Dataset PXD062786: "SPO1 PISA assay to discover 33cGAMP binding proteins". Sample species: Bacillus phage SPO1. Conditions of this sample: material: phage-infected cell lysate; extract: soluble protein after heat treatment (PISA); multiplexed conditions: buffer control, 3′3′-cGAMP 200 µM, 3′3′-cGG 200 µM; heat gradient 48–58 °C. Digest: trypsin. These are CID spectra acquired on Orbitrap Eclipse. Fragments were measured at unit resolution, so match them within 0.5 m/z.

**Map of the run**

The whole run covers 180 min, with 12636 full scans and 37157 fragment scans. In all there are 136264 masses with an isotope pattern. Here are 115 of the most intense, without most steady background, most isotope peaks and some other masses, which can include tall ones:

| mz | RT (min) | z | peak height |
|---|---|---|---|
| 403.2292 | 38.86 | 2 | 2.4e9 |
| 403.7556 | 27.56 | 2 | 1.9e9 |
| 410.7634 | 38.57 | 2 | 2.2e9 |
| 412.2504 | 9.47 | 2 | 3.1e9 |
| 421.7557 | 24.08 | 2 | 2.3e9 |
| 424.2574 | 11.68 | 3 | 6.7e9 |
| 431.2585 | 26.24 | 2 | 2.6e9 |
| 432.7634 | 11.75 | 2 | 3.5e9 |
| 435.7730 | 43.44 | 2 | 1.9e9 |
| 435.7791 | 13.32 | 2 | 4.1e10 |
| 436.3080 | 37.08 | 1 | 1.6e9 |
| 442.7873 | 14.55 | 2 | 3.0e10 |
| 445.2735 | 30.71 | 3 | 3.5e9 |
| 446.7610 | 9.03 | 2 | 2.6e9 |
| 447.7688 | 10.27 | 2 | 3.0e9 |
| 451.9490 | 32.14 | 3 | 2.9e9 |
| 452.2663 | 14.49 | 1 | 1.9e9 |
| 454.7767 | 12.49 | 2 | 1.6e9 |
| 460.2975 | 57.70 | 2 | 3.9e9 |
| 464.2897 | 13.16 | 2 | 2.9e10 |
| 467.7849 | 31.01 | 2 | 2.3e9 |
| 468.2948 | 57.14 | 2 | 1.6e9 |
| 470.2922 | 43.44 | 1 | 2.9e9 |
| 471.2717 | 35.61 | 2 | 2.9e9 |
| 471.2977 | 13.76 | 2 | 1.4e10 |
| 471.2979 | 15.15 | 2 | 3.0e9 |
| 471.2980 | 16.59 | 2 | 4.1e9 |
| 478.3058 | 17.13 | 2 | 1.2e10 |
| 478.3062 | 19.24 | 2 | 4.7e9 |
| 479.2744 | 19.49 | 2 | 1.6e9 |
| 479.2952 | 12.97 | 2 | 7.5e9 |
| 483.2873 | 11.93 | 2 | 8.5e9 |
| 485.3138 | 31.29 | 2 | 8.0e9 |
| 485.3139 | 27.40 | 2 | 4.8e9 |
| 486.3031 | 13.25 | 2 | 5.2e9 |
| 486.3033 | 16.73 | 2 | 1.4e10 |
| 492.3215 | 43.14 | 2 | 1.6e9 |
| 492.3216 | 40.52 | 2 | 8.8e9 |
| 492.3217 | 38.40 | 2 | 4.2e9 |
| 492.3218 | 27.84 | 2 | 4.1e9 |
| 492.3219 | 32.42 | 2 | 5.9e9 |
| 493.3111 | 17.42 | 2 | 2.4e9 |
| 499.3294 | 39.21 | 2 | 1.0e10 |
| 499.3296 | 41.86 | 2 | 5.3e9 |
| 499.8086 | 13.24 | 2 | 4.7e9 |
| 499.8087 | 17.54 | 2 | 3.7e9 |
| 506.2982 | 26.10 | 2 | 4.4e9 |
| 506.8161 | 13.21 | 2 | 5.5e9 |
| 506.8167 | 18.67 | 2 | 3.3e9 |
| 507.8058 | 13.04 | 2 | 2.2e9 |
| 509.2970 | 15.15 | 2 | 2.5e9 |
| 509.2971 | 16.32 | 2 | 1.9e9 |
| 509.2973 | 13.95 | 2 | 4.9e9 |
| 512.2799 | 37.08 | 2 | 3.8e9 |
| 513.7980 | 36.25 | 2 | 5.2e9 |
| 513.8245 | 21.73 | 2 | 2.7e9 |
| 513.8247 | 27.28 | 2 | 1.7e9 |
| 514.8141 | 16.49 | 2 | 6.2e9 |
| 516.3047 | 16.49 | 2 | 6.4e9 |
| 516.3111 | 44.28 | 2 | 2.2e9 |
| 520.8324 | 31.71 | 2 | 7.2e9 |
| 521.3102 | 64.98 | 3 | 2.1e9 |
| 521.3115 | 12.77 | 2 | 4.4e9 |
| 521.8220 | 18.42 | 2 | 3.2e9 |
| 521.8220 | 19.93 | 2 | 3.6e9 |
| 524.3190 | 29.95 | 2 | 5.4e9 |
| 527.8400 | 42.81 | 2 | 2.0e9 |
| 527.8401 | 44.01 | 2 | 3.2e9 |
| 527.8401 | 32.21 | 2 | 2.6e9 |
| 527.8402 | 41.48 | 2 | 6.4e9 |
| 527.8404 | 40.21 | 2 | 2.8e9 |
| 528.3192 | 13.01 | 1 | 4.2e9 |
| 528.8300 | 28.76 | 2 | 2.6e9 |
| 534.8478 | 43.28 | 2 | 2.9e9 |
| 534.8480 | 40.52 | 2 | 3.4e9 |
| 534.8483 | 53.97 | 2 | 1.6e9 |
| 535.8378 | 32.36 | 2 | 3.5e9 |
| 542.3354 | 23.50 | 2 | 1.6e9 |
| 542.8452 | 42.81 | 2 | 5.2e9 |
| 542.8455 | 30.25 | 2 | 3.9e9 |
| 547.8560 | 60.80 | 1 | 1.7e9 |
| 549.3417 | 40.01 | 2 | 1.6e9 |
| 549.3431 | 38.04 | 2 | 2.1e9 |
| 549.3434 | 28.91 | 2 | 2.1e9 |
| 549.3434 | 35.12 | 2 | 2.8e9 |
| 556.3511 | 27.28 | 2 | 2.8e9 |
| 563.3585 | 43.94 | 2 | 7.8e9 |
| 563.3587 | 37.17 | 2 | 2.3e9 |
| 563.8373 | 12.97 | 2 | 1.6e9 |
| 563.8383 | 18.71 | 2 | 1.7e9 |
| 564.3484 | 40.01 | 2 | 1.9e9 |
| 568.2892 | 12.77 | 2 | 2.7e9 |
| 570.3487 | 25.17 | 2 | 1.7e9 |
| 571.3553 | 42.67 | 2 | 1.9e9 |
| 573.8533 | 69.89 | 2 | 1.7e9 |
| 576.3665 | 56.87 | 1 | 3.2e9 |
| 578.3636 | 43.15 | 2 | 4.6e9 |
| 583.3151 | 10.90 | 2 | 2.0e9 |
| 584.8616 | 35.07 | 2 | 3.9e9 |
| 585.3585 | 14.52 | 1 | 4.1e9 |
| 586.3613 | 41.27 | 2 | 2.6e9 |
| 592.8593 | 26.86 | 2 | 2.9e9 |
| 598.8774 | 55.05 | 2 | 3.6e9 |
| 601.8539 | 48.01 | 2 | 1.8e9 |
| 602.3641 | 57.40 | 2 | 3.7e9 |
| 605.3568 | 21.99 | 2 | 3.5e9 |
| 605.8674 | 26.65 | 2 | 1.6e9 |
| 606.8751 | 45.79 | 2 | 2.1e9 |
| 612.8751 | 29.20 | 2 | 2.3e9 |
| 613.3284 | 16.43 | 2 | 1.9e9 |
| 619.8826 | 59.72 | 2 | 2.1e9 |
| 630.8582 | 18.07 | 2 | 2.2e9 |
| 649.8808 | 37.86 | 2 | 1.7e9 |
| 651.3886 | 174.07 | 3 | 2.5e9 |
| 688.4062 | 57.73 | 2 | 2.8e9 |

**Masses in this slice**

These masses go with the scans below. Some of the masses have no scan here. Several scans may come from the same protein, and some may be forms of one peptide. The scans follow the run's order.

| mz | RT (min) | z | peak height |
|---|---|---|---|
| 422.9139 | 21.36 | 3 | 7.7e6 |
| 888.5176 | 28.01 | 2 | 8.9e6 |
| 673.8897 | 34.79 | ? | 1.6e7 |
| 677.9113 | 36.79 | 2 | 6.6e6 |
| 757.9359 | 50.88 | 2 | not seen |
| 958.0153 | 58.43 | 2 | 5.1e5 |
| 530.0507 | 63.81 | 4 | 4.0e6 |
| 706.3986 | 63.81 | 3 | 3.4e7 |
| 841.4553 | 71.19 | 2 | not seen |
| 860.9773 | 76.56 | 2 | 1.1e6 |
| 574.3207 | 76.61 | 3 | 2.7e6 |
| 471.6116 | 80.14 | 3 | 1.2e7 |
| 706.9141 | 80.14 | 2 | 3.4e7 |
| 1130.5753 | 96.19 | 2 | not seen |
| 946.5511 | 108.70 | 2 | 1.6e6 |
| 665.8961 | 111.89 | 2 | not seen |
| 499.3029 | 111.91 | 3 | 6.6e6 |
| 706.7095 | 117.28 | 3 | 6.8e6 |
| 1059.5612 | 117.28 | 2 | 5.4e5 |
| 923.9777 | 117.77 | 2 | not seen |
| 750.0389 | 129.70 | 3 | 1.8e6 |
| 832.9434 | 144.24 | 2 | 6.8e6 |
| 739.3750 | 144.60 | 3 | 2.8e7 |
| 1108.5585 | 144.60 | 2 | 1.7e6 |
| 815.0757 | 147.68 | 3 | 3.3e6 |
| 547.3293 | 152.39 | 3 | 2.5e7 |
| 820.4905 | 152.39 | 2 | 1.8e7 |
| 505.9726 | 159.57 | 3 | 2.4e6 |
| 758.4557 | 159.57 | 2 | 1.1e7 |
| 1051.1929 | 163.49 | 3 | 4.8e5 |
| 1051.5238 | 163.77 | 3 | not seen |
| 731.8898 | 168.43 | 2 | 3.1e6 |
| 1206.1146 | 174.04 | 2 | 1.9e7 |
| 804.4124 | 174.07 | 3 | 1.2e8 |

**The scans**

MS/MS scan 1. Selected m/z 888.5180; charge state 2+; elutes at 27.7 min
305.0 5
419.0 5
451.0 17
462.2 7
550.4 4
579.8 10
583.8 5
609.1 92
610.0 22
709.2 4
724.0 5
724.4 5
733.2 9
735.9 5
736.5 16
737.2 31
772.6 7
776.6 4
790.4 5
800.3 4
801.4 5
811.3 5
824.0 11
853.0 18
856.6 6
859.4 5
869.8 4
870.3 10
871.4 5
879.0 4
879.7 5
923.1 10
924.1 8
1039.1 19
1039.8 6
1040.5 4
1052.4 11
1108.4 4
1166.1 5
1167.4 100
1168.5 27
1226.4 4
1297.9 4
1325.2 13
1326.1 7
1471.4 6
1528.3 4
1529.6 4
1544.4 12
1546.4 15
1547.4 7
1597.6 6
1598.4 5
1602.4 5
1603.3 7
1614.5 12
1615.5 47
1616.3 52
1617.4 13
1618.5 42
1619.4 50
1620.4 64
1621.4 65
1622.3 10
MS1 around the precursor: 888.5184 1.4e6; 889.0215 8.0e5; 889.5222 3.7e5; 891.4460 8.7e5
Peak assignments: y1 at 451.0 | y3 at 609.1 | y4 at 724.0 | y7 at 1039.1 | b1 at 737.2 | b3 at 923.1 | b4 at 1052.4 | b5 at 1167.4 | a1 at 709.2 | a6 at 1226.4 | y3 isotope at 610.0 | b5 isotope at 1168.5
Peptide: (tmtpro)-K(tmtpro)GEEDSAK(tmtpro) (25%)

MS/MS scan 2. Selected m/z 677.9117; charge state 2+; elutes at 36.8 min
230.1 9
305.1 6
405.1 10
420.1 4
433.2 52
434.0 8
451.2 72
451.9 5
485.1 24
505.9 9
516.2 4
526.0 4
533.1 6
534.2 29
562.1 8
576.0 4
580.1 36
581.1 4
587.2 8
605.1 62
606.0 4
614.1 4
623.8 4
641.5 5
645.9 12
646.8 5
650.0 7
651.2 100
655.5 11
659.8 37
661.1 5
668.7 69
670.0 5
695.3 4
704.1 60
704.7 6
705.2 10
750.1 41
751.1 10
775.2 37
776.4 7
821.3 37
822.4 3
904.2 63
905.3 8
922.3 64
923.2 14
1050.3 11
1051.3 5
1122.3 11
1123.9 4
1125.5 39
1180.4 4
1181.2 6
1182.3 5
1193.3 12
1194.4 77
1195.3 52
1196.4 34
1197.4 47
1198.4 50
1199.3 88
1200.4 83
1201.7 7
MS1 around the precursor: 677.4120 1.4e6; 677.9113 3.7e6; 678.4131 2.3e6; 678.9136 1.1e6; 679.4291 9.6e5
Peak assignments: y1 at 451.2 | y2 at 580.1 | y3 at 651.2 | y4 at 750.1 | y5 at 821.3 | y6 at 922.3 | b2 at 534.2 | b3 at 605.1 | b4 at 704.1 | b5 at 775.2 | b6 at 904.2 | y2-H2O at 562.1 | b2-H2O at 516.2 | b3-H2O at 587.2 | a1 at 405.1 | a2 at 505.9 | b1 or y1-H2O at 433.2 | precursor-H2O^2+ at 668.7 | y2 isotope at 581.1 | b3 isotope at 606.0 | y4 isotope at 751.1 | b5 isotope at 776.4 | y5 isotope at 822.4 | b6 isotope at 905.3 | y6 isotope at 923.2
Peptide: (tmtpro)-QTAVAEK(tmtpro) (99%)

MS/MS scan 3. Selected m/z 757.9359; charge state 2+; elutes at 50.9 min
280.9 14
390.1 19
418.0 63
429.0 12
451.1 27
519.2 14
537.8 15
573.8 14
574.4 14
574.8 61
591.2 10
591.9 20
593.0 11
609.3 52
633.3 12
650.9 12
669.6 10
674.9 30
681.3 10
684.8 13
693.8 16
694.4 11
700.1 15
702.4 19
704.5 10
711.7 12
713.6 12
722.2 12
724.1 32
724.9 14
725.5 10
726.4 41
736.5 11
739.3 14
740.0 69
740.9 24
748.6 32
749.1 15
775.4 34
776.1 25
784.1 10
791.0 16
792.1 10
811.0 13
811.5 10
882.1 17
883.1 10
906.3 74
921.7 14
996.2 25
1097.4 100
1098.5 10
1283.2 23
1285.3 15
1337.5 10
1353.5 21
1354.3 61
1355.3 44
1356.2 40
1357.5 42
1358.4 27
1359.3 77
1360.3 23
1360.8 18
Peak assignments: y1 at 451.1 | y3 at 609.3 | y4 at 724.1 | y5 at 811.5 | y6 at 882.1 | y7 at 996.2 | y8 at 1097.4 | b1 at 418.0 | b2 at 519.2 | b3 at 633.3 | b6 at 906.3 | y3-H2O at 591.2 | a1 at 390.1 | precursor-H2O^2+ at 748.6 | y6 isotope at 883.1 | y8 isotope at 1098.5
Peptide: (tmtpro)-ITNASDASK(tmtpro) (99%)

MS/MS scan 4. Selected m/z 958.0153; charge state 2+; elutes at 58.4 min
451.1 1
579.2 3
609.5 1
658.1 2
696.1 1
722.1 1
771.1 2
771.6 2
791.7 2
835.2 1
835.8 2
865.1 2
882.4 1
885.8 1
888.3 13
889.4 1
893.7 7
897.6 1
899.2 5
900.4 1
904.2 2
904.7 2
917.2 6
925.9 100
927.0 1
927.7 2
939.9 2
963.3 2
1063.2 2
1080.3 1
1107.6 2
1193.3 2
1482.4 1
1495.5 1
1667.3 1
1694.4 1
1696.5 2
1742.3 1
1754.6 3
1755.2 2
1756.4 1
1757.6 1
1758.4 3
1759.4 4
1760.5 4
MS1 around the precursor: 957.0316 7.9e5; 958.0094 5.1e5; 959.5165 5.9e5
Peak assignments: y2 at 579.2
Peptide: (tmtpro)-AM(ox)QALQPEM(ox)QK(tmtpro) (90%)

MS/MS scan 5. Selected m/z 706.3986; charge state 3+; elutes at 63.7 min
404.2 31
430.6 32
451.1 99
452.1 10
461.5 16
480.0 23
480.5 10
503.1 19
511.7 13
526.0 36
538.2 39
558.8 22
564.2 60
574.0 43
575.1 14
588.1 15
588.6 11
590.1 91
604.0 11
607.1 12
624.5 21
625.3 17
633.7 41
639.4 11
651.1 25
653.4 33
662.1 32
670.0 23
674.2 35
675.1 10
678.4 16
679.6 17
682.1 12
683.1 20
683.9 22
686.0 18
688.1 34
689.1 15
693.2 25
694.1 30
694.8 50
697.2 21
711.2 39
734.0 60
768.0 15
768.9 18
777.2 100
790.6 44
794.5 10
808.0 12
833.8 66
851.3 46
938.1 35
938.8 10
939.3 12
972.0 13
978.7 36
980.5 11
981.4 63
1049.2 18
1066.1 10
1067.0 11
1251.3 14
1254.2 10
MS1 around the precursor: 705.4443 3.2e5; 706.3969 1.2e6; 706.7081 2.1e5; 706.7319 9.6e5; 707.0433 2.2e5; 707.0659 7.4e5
Peak assignments: y1 at 451.1 | y2 at 564.2 | y3 at 693.2 | y4 at 794.5 | y5 at 851.3 | y6 at 938.1 | y12^2+ at 808.0 | b1 at 404.2 | b2 at 503.1 | b3 at 574.0 | b4 at 711.2 | b7^2+ at 526.0 | b8^2+ at 590.1 | b9^2+ at 633.7 | b10^2+ at 662.1 | b12^2+ at 777.2 | b13^2+ at 833.8 | y1 isotope at 452.1 | b3 isotope at 575.1
Peptide: (tmtpro)-VVAHPNEQSGTELK(tmtpro) (99%)

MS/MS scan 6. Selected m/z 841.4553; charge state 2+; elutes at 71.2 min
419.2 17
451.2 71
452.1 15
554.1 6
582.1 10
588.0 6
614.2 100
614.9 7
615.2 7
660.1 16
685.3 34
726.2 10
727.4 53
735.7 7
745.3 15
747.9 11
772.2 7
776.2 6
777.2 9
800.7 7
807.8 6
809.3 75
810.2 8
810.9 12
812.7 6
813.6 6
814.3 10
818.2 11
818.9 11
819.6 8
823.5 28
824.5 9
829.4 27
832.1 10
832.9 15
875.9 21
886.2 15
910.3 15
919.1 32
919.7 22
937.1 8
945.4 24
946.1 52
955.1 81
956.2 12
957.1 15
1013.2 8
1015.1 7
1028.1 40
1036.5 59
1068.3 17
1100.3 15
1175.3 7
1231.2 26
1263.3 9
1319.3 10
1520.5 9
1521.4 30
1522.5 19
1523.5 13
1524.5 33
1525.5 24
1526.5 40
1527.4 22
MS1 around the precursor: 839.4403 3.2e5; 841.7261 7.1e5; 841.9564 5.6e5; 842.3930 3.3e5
Peak assignments: y1 at 451.2 | y2 at 614.2 | y3 at 727.4 | y6 at 1013.2 | y7 at 1100.3 | y8 at 1263.3 | b1 at 419.2 | b2 at 582.1 | b4 at 726.2 | b6 at 955.1 | b7 at 1068.3 | b8 at 1231.2 | b6-H2O at 937.1 | a2 at 554.1 | precursor-H2O^2+ at 832.1 | y1 isotope at 452.1 | b6 isotope at 956.2
Peptide: (tmtpro)-NYSGNDIYK(tmtpro) (99%)

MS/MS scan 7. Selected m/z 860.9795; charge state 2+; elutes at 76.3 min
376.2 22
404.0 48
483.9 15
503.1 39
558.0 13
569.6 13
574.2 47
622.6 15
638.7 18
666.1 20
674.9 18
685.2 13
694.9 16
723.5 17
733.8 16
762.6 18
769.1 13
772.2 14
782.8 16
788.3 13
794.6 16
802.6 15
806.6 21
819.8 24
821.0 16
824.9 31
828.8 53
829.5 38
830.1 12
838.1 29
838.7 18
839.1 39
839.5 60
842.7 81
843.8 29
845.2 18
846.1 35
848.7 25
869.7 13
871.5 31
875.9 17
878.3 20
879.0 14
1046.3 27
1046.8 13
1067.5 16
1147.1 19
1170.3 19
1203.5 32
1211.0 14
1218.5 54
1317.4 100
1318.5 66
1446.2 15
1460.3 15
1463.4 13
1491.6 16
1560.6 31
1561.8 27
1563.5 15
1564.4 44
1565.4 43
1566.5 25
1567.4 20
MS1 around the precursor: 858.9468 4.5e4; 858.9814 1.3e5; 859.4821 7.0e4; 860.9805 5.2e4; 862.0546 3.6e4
Peak assignments: y12 at 1218.5 | y13 at 1317.4 | b2 at 503.1 | b3 at 574.2 | b6 at 845.2 | a1 at 376.2 | y3 or b1 at 404.0 | y10 or b8 at 1046.3 | y13 isotope at 1318.5
Peptide: (tmtpro)-VVATGISNGVDQTR (98%)

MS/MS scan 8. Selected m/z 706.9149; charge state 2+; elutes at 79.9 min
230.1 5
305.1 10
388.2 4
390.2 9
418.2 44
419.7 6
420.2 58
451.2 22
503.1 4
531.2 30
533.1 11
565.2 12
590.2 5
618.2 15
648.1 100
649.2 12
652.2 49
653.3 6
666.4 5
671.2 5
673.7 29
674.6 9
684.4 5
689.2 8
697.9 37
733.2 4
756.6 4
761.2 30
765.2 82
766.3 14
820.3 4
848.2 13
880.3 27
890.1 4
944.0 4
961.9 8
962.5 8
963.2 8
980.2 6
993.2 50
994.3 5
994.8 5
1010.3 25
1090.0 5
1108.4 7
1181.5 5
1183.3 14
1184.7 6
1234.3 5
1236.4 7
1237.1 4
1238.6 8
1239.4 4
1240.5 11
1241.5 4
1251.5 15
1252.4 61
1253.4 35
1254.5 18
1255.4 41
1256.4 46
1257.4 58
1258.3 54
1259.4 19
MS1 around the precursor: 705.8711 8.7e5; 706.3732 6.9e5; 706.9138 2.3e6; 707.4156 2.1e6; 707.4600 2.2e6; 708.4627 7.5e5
Peak assignments: y1 at 451.2 | y2 at 565.2 | y3 at 652.2 | y4 at 765.2 | y5 at 880.3 | y6 at 993.2 | b1 at 420.2 | b2 at 533.1 | b3 at 648.1 | b4 at 761.2 | b5 at 848.2 | b6 at 962.5 | a4 at 733.2 | a5 at 820.3 | precursor-H2O^2+ at 697.9 | b3 isotope at 649.2 | y3 isotope at 653.3 | y4 isotope at 766.3 | y6 isotope at 994.3
Peptide: (tmtpro)-DIDISNK(tmtpro) (99%)

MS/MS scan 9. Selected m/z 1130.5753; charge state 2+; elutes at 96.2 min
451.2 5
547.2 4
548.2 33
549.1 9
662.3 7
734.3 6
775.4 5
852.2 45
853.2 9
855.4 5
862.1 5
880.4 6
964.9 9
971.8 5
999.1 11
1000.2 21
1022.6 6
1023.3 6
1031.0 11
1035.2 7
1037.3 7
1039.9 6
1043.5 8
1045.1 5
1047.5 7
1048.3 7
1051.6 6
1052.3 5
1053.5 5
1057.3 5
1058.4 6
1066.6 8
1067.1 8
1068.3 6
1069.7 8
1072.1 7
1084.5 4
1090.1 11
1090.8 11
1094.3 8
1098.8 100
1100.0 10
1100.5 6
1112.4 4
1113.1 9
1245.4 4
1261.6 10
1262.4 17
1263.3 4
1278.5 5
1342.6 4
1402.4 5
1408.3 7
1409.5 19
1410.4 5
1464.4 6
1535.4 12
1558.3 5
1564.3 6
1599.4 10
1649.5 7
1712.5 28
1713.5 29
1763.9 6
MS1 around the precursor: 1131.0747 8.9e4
Peak assignments: y1 at 451.2 | y2 at 548.2 | y3 at 662.3 | y4 at 775.4 | y8 at 1261.6 | b5 at 852.2 | b6 at 999.1 | b12 at 1712.5 | b5 isotope at 853.2 | b12 isotope at 1713.5
Peptide: (tmtpro)-EDTSDFPQNM(ox)LNPK(tmtpro) (99%)

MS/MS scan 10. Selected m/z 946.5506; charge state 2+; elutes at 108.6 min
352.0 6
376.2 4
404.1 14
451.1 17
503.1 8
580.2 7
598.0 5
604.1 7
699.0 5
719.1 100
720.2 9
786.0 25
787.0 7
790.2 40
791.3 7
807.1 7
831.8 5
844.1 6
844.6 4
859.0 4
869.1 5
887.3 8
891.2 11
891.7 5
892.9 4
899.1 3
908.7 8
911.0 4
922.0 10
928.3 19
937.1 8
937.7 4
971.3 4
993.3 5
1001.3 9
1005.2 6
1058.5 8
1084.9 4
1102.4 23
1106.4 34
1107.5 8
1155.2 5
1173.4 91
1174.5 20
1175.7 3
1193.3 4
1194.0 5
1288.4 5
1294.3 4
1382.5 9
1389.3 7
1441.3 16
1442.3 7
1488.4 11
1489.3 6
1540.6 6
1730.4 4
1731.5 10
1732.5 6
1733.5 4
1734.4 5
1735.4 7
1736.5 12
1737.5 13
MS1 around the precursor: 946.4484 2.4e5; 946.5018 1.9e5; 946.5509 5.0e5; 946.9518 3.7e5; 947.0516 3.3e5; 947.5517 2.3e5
Peak assignments: y1 at 451.1 | y2 at 580.2 | y4 at 790.2 | y5 at 891.2 | y6 at 1005.2 | y8 at 1173.4 | y9 at 1288.4 | y10 at 1389.3 | y11 at 1488.4 | b1 at 404.1 | b2 at 503.1 | b3 at 604.1 | b4 at 719.1 | b6 at 887.3 | b7 at 1001.3 | b8 at 1102.4 | b11 at 1441.3 | y7-H2O at 1058.5 | a1 at 376.2 | b4 isotope at 720.2 | y4 isotope at 791.3 | y8 isotope at 1174.5 | b11 isotope at 1442.3 | y11 isotope at 1489.3
Peptide: (tmtpro)-VVTDPANTPLEK(tmtpro) (99%)

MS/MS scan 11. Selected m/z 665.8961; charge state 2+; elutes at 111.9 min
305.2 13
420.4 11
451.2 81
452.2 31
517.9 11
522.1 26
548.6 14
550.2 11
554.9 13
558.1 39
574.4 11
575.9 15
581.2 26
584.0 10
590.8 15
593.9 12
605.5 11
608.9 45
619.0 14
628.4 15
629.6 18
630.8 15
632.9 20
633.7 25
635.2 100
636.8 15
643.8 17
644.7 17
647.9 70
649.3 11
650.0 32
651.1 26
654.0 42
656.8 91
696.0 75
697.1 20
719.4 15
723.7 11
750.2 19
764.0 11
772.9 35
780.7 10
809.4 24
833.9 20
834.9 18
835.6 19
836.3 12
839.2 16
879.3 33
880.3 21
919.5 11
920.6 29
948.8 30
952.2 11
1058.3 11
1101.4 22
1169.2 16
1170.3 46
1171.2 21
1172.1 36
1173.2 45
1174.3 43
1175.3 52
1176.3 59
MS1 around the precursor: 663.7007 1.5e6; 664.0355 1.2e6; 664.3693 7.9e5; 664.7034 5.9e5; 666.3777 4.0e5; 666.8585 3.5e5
Peak assignments: -
Peptide: no peptide assigned

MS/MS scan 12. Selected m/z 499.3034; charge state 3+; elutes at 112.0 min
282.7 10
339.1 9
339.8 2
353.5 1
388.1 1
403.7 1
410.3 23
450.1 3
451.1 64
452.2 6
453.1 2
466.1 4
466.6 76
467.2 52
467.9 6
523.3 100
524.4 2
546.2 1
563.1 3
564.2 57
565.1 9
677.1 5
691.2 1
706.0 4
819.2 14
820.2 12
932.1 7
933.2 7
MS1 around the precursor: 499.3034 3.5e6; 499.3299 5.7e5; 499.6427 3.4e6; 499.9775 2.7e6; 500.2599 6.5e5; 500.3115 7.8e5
Peak assignments: y1 at 451.1 | y2 at 564.2 | y2^2+ at 282.7 | y3 at 677.1 | y3^2+ at 339.1 | b4 at 706.0 | b5 at 819.2 | b5^2+ at 410.3 | b6 at 932.1 | b6^2+ at 466.6 | b7^2+ at 523.3 | a3 at 563.1 | y1 isotope at 452.2 | y2 isotope at 565.1
Peptide: (tmtpro)-GDNDLLLK(tmtpro) (85%)

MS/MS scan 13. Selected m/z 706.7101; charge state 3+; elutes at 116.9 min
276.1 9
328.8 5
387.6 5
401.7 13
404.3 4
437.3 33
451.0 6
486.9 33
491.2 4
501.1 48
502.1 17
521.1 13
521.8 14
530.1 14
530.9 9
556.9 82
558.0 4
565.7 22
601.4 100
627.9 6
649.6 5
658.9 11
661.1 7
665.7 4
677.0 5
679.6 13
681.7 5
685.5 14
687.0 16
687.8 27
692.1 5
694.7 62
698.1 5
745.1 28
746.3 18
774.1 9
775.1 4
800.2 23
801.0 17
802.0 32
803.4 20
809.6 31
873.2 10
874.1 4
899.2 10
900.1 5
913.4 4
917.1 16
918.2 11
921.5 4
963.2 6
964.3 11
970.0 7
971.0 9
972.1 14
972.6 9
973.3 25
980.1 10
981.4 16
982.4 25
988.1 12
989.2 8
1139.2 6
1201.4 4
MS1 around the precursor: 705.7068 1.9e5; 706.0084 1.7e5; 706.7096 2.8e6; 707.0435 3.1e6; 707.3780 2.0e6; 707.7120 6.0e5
Peak assignments: y2 at 276.1 | y4 at 501.1 | y6 at 745.1 | y7 at 802.0 | y7^2+ at 401.7 | y8 at 917.1 | y9 at 988.1 | b4 at 661.1 | b5 at 774.1 | b6 at 873.2 | b6^2+ at 437.3 | b7^2+ at 486.9 | b9^2+ at 565.7 | b10 at 1201.4 | b10^2+ at 601.4 | b11^2+ at 658.9 | b12^2+ at 687.0 | b14^2+ at 809.6 | y8-H2O at 899.2 | b9-H2O^2+ at 556.9 | b11-H2O^2+ at 649.6 | b14-H2O^2+ at 800.2 | b17-H2O^2+ at 963.2 | b17^2+ or b7 at 972.1 | y4 isotope at 502.1 | b5 isotope at 775.1 | b6 isotope at 874.1 | y8 isotope at 918.2 | y9 isotope at 989.2
Peptide: (tmtpro)-DGAILVVSAADGPM(ox)PQTR (99%)

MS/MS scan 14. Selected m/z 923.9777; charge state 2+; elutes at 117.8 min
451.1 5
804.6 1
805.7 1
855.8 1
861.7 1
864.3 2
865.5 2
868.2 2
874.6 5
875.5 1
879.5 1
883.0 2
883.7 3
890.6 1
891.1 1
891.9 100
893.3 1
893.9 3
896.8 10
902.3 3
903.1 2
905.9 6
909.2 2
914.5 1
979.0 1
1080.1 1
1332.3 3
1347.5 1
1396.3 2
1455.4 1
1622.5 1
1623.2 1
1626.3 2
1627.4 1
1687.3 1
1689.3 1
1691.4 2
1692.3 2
Peak assignments: b10 at 1396.3
Peptide: (tmtpro)-SSM(ox)IEVLNSDYIR (90%)

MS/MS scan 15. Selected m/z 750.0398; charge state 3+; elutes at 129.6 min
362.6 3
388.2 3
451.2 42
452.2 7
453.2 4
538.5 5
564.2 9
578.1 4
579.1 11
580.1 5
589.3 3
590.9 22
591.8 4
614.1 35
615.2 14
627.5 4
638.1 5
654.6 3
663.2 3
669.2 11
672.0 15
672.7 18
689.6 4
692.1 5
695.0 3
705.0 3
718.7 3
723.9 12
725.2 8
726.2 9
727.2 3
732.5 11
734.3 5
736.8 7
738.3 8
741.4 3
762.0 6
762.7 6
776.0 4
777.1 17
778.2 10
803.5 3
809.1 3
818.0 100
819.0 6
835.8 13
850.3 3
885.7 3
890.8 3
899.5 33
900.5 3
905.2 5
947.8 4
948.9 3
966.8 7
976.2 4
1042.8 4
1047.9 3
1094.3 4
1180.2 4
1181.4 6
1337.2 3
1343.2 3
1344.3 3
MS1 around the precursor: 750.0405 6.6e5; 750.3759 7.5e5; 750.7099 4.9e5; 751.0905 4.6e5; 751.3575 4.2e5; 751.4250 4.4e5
Peak assignments: y1 at 451.2 | y2 at 614.1 | y3 at 777.1 | y7^2+ at 627.5 | b8 at 1180.2 | b8^2+ at 590.9 | b9^2+ at 672.7 | b11^2+ at 818.0 | b12^2+ at 899.5 | b6-H2O at 976.2 | y1 isotope at 452.2 | y2 isotope at 615.2 | y3 isotope at 778.2
Peptide: (tmtpro)-AEEAAW(diox)DAYQYYK(tmtpro) (85%)

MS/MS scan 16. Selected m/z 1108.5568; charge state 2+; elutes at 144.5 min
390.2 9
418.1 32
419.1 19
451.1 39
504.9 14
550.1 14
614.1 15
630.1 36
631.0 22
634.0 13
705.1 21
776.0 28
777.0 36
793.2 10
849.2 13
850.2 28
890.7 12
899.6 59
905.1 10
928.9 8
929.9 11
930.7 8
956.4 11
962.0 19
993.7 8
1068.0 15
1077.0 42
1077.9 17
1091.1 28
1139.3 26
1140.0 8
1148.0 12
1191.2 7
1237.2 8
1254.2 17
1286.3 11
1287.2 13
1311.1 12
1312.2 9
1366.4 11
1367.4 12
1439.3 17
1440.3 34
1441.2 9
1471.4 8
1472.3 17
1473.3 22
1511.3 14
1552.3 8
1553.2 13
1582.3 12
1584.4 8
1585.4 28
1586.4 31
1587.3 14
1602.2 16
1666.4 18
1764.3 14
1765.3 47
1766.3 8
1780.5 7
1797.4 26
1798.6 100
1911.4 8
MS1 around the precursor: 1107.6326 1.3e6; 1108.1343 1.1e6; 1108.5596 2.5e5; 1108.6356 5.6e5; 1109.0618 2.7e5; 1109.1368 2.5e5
Compared with scan 15, this peptide measures about 32.00 Da lighter. Recurring here: scan 15's y1, y2 and y3.
Peak assignments: y1 at 451.1 | y2 at 614.1 | y3 at 777.0 | y4 at 905.1 | y6 at 1139.3 | y7 at 1254.2 | y8 at 1440.3 | y9 at 1511.3 | y10 at 1582.3 | b2 at 504.9 | b3 at 634.0 | b4 at 705.1 | b5 at 776.0 | b9 at 1311.1 | b10 at 1439.3 | b12 at 1765.3 | y7-NH3 at 1237.2 | b11-H2O at 1584.4 | b11-NH3 at 1585.4 | b9 isotope at 1312.2 | y8 isotope at 1441.2 | b11-NH3 isotope at 1586.4 | b12 isotope at 1766.3
Peptide: (tmtpro)-AEEAAWDAYQYYK(tmtpro) (99%)

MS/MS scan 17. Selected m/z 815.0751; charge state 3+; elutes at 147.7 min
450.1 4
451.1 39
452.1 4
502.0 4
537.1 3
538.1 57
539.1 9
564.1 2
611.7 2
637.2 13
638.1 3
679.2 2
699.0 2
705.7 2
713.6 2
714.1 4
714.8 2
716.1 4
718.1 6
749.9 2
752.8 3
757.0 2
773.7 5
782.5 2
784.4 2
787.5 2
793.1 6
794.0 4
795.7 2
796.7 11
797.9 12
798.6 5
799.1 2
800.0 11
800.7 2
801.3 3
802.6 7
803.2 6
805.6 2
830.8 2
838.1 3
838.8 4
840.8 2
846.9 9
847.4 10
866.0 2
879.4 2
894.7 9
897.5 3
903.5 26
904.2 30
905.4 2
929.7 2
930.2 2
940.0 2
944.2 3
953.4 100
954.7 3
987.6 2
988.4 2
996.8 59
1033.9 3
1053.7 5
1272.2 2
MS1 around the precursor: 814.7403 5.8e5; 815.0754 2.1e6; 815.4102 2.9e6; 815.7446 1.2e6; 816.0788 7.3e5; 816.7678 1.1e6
Peak assignments: y1 at 451.1 | y2 at 538.1 | y3 at 637.2 | y9^2+ at 752.8 | b8 at 1272.2 | b9^2+ at 718.1 | b11^2+ at 847.4 | b12^2+ at 904.2 | b13^2+ at 953.4 | b14^2+ at 996.8 | b10-H2O^2+ at 773.7 | b12-H2O^2+ at 894.7 | y1 isotope at 452.1 | y2 isotope at 539.1 | y3 isotope at 638.1
Peptide: (tmtpro)-TSAEM(ox)VDW(diox)YEELVSK(tmtpro) (80%)

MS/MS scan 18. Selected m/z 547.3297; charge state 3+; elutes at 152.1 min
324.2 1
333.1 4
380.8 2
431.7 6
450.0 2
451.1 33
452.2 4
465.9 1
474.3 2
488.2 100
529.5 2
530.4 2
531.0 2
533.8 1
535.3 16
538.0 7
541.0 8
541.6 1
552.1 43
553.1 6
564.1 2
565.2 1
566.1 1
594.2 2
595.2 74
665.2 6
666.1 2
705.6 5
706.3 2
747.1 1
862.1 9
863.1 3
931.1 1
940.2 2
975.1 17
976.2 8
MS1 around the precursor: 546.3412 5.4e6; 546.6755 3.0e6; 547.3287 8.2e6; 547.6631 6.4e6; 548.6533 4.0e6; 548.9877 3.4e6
Peak assignments: y1 at 451.1 | y2 at 552.1 | y3 at 665.2 | y3^2+ at 333.1 | b5 at 862.1 | b5^2+ at 431.7 | b6 at 975.1 | b6^2+ at 488.2 | b8^2+ at 595.2 | y1 isotope at 452.2 | y2 isotope at 553.1 | y3 isotope at 666.1 | b5 isotope at 863.1 | b6 isotope at 976.2
Peptide: (tmtpro)-EELADLITK(tmtpro) (99%)

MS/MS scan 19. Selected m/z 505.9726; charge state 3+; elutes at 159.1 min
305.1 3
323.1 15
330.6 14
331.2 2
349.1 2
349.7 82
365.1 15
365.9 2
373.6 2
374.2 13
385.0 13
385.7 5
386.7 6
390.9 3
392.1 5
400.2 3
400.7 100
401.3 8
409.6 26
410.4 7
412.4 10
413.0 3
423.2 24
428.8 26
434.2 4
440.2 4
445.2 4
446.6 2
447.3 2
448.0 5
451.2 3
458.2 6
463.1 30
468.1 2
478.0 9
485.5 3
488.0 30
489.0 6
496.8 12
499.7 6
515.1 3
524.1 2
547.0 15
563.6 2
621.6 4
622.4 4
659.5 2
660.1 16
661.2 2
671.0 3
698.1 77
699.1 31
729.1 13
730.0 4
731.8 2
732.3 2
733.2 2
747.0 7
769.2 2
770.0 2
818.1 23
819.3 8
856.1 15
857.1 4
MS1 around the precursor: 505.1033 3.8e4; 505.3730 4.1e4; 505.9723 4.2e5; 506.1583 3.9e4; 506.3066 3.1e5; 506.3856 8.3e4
Peak assignments: y4 at 488.0 | y6 at 698.1 | y6^2+ at 349.7 | y7 at 769.2 | y7^2+ at 385.0 | y8 at 856.1 | y8^2+ at 428.8 | b2 at 547.0 | b3 at 660.1 | b3^2+ at 330.6 | b5 at 818.1 | b5^2+ at 409.6 | b9^2+ at 621.6 | b4-H2O at 729.1 | b5-H2O^2+ at 400.7 | y4 isotope at 489.0 | b3 isotope at 661.2 | y6 isotope at 699.1 | b4-H2O isotope at 730.0 | b5 isotope at 819.3 | y8 isotope at 857.1
Peptide: (tmtpro)-ELLSAPLDVVR (99%)

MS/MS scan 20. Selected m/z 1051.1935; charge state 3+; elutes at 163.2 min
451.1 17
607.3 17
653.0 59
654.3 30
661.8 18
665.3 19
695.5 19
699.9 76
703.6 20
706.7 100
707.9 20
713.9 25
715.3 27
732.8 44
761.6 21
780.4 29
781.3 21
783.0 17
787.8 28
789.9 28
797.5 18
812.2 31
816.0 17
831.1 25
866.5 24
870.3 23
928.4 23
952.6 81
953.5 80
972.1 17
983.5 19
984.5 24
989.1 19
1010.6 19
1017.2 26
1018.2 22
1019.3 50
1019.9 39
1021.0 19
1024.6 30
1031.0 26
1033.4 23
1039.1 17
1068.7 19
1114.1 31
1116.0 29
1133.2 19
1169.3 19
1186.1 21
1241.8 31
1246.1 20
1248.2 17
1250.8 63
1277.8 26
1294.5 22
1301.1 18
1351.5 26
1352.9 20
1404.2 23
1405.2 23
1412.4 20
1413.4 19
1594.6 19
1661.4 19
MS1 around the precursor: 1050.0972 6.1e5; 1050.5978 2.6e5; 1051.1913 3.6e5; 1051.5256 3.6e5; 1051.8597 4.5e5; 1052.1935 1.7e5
Peak assignments: y1 at 451.1 | y3 at 653.0 | y4 at 816.0 | y6 at 1017.2 | y8 at 1246.1 | y10 at 1404.2 | y13^2+ at 870.3 | y16^2+ at 1019.3 | y17^2+ at 1068.7 | b11 at 1412.4 | b11^2+ at 706.7 | b12^2+ at 780.4 | b13^2+ at 831.1 | b5-H2O at 812.2 | y10 isotope at 1405.2 | b11 isotope at 1413.4
Peptide: (tmtpro)-IAEDPQGVANLFTSGTNDSNYSDK(tmtpro) (90%)

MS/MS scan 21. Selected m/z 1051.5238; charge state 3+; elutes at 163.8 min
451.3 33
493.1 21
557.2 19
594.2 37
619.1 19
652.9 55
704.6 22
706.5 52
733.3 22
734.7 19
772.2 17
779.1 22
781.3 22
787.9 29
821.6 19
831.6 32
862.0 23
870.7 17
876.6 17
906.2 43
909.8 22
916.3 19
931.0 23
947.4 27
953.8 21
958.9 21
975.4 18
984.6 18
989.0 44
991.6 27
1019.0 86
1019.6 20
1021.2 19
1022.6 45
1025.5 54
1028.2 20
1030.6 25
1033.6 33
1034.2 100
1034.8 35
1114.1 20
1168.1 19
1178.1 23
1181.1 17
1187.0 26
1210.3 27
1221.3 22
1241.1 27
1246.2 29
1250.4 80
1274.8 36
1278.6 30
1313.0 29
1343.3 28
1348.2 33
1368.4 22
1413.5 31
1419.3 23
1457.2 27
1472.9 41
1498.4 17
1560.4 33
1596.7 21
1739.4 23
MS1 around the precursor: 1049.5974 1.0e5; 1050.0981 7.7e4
Peak assignments: y3 at 652.9 | y8 at 1246.2 | y13 at 1739.4 | y15^2+ at 984.6 | y16^2+ at 1019.6 | y20^2+ at 1210.3 | y23^2+ at 1368.4 | b11 at 1413.5 | b12 at 1560.4 | b13^2+ at 831.6 | b16^2+ at 953.8 | b21^2+ at 1250.4 | y15-H2O^2+ at 975.4
Peptide: (tmtpro)-IAEDPQGVAN(deam)LFTSGTNDSNYSDK(tmtpro) (10%); (tmtpro)-IAEDPQGVANLFTSGTNDSNYSDK(tmtpro) via the M+1 peak (10%); (tmtpro)-IAEDPQGVANLFTSGTNDSN(deam)YSDK(tmtpro) (5%)

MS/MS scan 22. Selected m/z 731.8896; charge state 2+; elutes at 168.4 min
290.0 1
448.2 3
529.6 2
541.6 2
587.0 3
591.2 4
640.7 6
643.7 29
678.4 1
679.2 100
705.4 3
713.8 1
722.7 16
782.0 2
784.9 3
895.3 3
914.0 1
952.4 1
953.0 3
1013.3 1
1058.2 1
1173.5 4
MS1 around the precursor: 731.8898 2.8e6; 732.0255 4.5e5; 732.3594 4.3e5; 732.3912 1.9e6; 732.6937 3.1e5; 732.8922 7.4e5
Peak assignments: y3 at 290.0 | b5 at 895.3 | b7 at 1173.5 | a3 at 591.2 | precursor-H2O^2+ at 722.7
Peptide: (tmtpro)-VTNYIYDLAS (90%)

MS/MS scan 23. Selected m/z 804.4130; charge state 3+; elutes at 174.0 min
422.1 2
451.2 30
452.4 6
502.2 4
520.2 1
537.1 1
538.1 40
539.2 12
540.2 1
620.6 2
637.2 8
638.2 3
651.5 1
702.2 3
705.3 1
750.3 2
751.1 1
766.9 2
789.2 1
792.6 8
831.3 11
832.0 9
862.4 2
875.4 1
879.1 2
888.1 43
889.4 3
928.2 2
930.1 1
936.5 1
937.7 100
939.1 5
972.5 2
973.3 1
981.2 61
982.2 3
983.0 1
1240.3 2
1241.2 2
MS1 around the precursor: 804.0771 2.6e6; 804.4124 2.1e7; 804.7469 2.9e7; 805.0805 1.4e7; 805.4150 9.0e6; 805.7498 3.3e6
Peak assignments: y1 at 451.2 | y2 at 538.1 | y3 at 637.2 | y4 at 750.3 | b6 at 939.1 | b8 at 1240.3 | b8^2+ at 620.6 | b9^2+ at 702.2 | b10^2+ at 766.9 | b11^2+ at 831.3 | b12^2+ at 888.1 | b13^2+ at 937.7 | b14^2+ at 981.2 | y5-NH3 at 862.4 | y1 isotope at 452.4 | y2 isotope at 539.2 | y3 isotope at 638.2 | b8 isotope at 1241.2
Peptide: (tmtpro)-TSAEM(ox)VDWYEELVSK(tmtpro) (99%)

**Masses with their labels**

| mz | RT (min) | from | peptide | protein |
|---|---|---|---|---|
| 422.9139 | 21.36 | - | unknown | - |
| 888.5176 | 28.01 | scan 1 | (tmtpro)-K(tmtpro)GEEDSAK(tmtpro) (only a guess) | - |
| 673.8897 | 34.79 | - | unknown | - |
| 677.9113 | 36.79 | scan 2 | (tmtpro)-QTAVAEK(tmtpro) | - |
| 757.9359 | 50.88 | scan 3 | (tmtpro)-ITNASDASK(tmtpro) | - |
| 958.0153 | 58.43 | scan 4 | (tmtpro)-AM(ox)QALQPEM(ox)QK(tmtpro) | - |
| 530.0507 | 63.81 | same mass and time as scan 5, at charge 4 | (tmtpro)-VVAHPNEQSGTELK(tmtpro) | - |
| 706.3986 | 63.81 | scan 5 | (tmtpro)-VVAHPNEQSGTELK(tmtpro) | - |
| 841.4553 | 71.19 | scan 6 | (tmtpro)-NYSGNDIYK(tmtpro) | - |
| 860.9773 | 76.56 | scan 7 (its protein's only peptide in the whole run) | (tmtpro)-VVATGISNGVDQTR | Gp6.4 (B6V2P0) (rests on one peptide) |
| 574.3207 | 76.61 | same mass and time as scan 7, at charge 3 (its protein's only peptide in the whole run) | (tmtpro)-VVATGISNGVDQTR | Gp6.4 (B6V2P0) (rests on one peptide) |
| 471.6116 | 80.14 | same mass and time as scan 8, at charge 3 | (tmtpro)-DIDISNK(tmtpro) | - |
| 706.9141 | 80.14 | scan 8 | (tmtpro)-DIDISNK(tmtpro) | - |
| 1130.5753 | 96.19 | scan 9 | (tmtpro)-EDTSDFPQNM(ox)LNPK(tmtpro) | - |
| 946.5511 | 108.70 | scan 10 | (tmtpro)-VVTDPANTPLEK(tmtpro) | - |
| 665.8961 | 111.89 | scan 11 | unknown | - |
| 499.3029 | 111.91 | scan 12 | (tmtpro)-GDNDLLLK(tmtpro) | - |
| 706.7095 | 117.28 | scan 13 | (tmtpro)-DGAILVVSAADGPM(ox)PQTR | - |
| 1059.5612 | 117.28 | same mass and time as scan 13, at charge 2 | (tmtpro)-DGAILVVSAADGPM(ox)PQTR | - |
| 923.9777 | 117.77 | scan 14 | (tmtpro)-SSM(ox)IEVLNSDYIR | - |
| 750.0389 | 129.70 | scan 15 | (tmtpro)-AEEAAW(diox)DAYQYYK(tmtpro) | - |
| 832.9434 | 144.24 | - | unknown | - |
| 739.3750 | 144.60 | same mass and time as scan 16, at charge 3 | (tmtpro)-AEEAAWDAYQYYK(tmtpro) | - |
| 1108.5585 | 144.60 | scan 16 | (tmtpro)-AEEAAWDAYQYYK(tmtpro) | - |
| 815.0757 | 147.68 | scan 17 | (tmtpro)-TSAEM(ox)VDW(diox)YEELVSK(tmtpro) (uncertain) | - |
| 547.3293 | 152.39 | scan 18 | (tmtpro)-EELADLITK(tmtpro) | - |
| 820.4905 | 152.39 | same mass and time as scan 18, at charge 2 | (tmtpro)-EELADLITK(tmtpro) | - |
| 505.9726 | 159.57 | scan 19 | (tmtpro)-ELLSAPLDVVR | - |
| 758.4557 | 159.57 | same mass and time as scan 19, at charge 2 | (tmtpro)-ELLSAPLDVVR | - |
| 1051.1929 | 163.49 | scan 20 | (tmtpro)-IAEDPQGVANLFTSGTNDSNYSDK(tmtpro) | - |
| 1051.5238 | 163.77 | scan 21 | (tmtpro)-IAEDPQGVAN(deam)LFTSGTNDSNYSDK(tmtpro) (only a guess) | - |
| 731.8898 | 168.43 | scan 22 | (tmtpro)-VTNYIYDLAS | - |
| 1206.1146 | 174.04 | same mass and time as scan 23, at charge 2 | (tmtpro)-TSAEM(ox)VDWYEELVSK(tmtpro) | - |
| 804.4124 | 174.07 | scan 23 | (tmtpro)-TSAEM(ox)VDWYEELVSK(tmtpro) | - |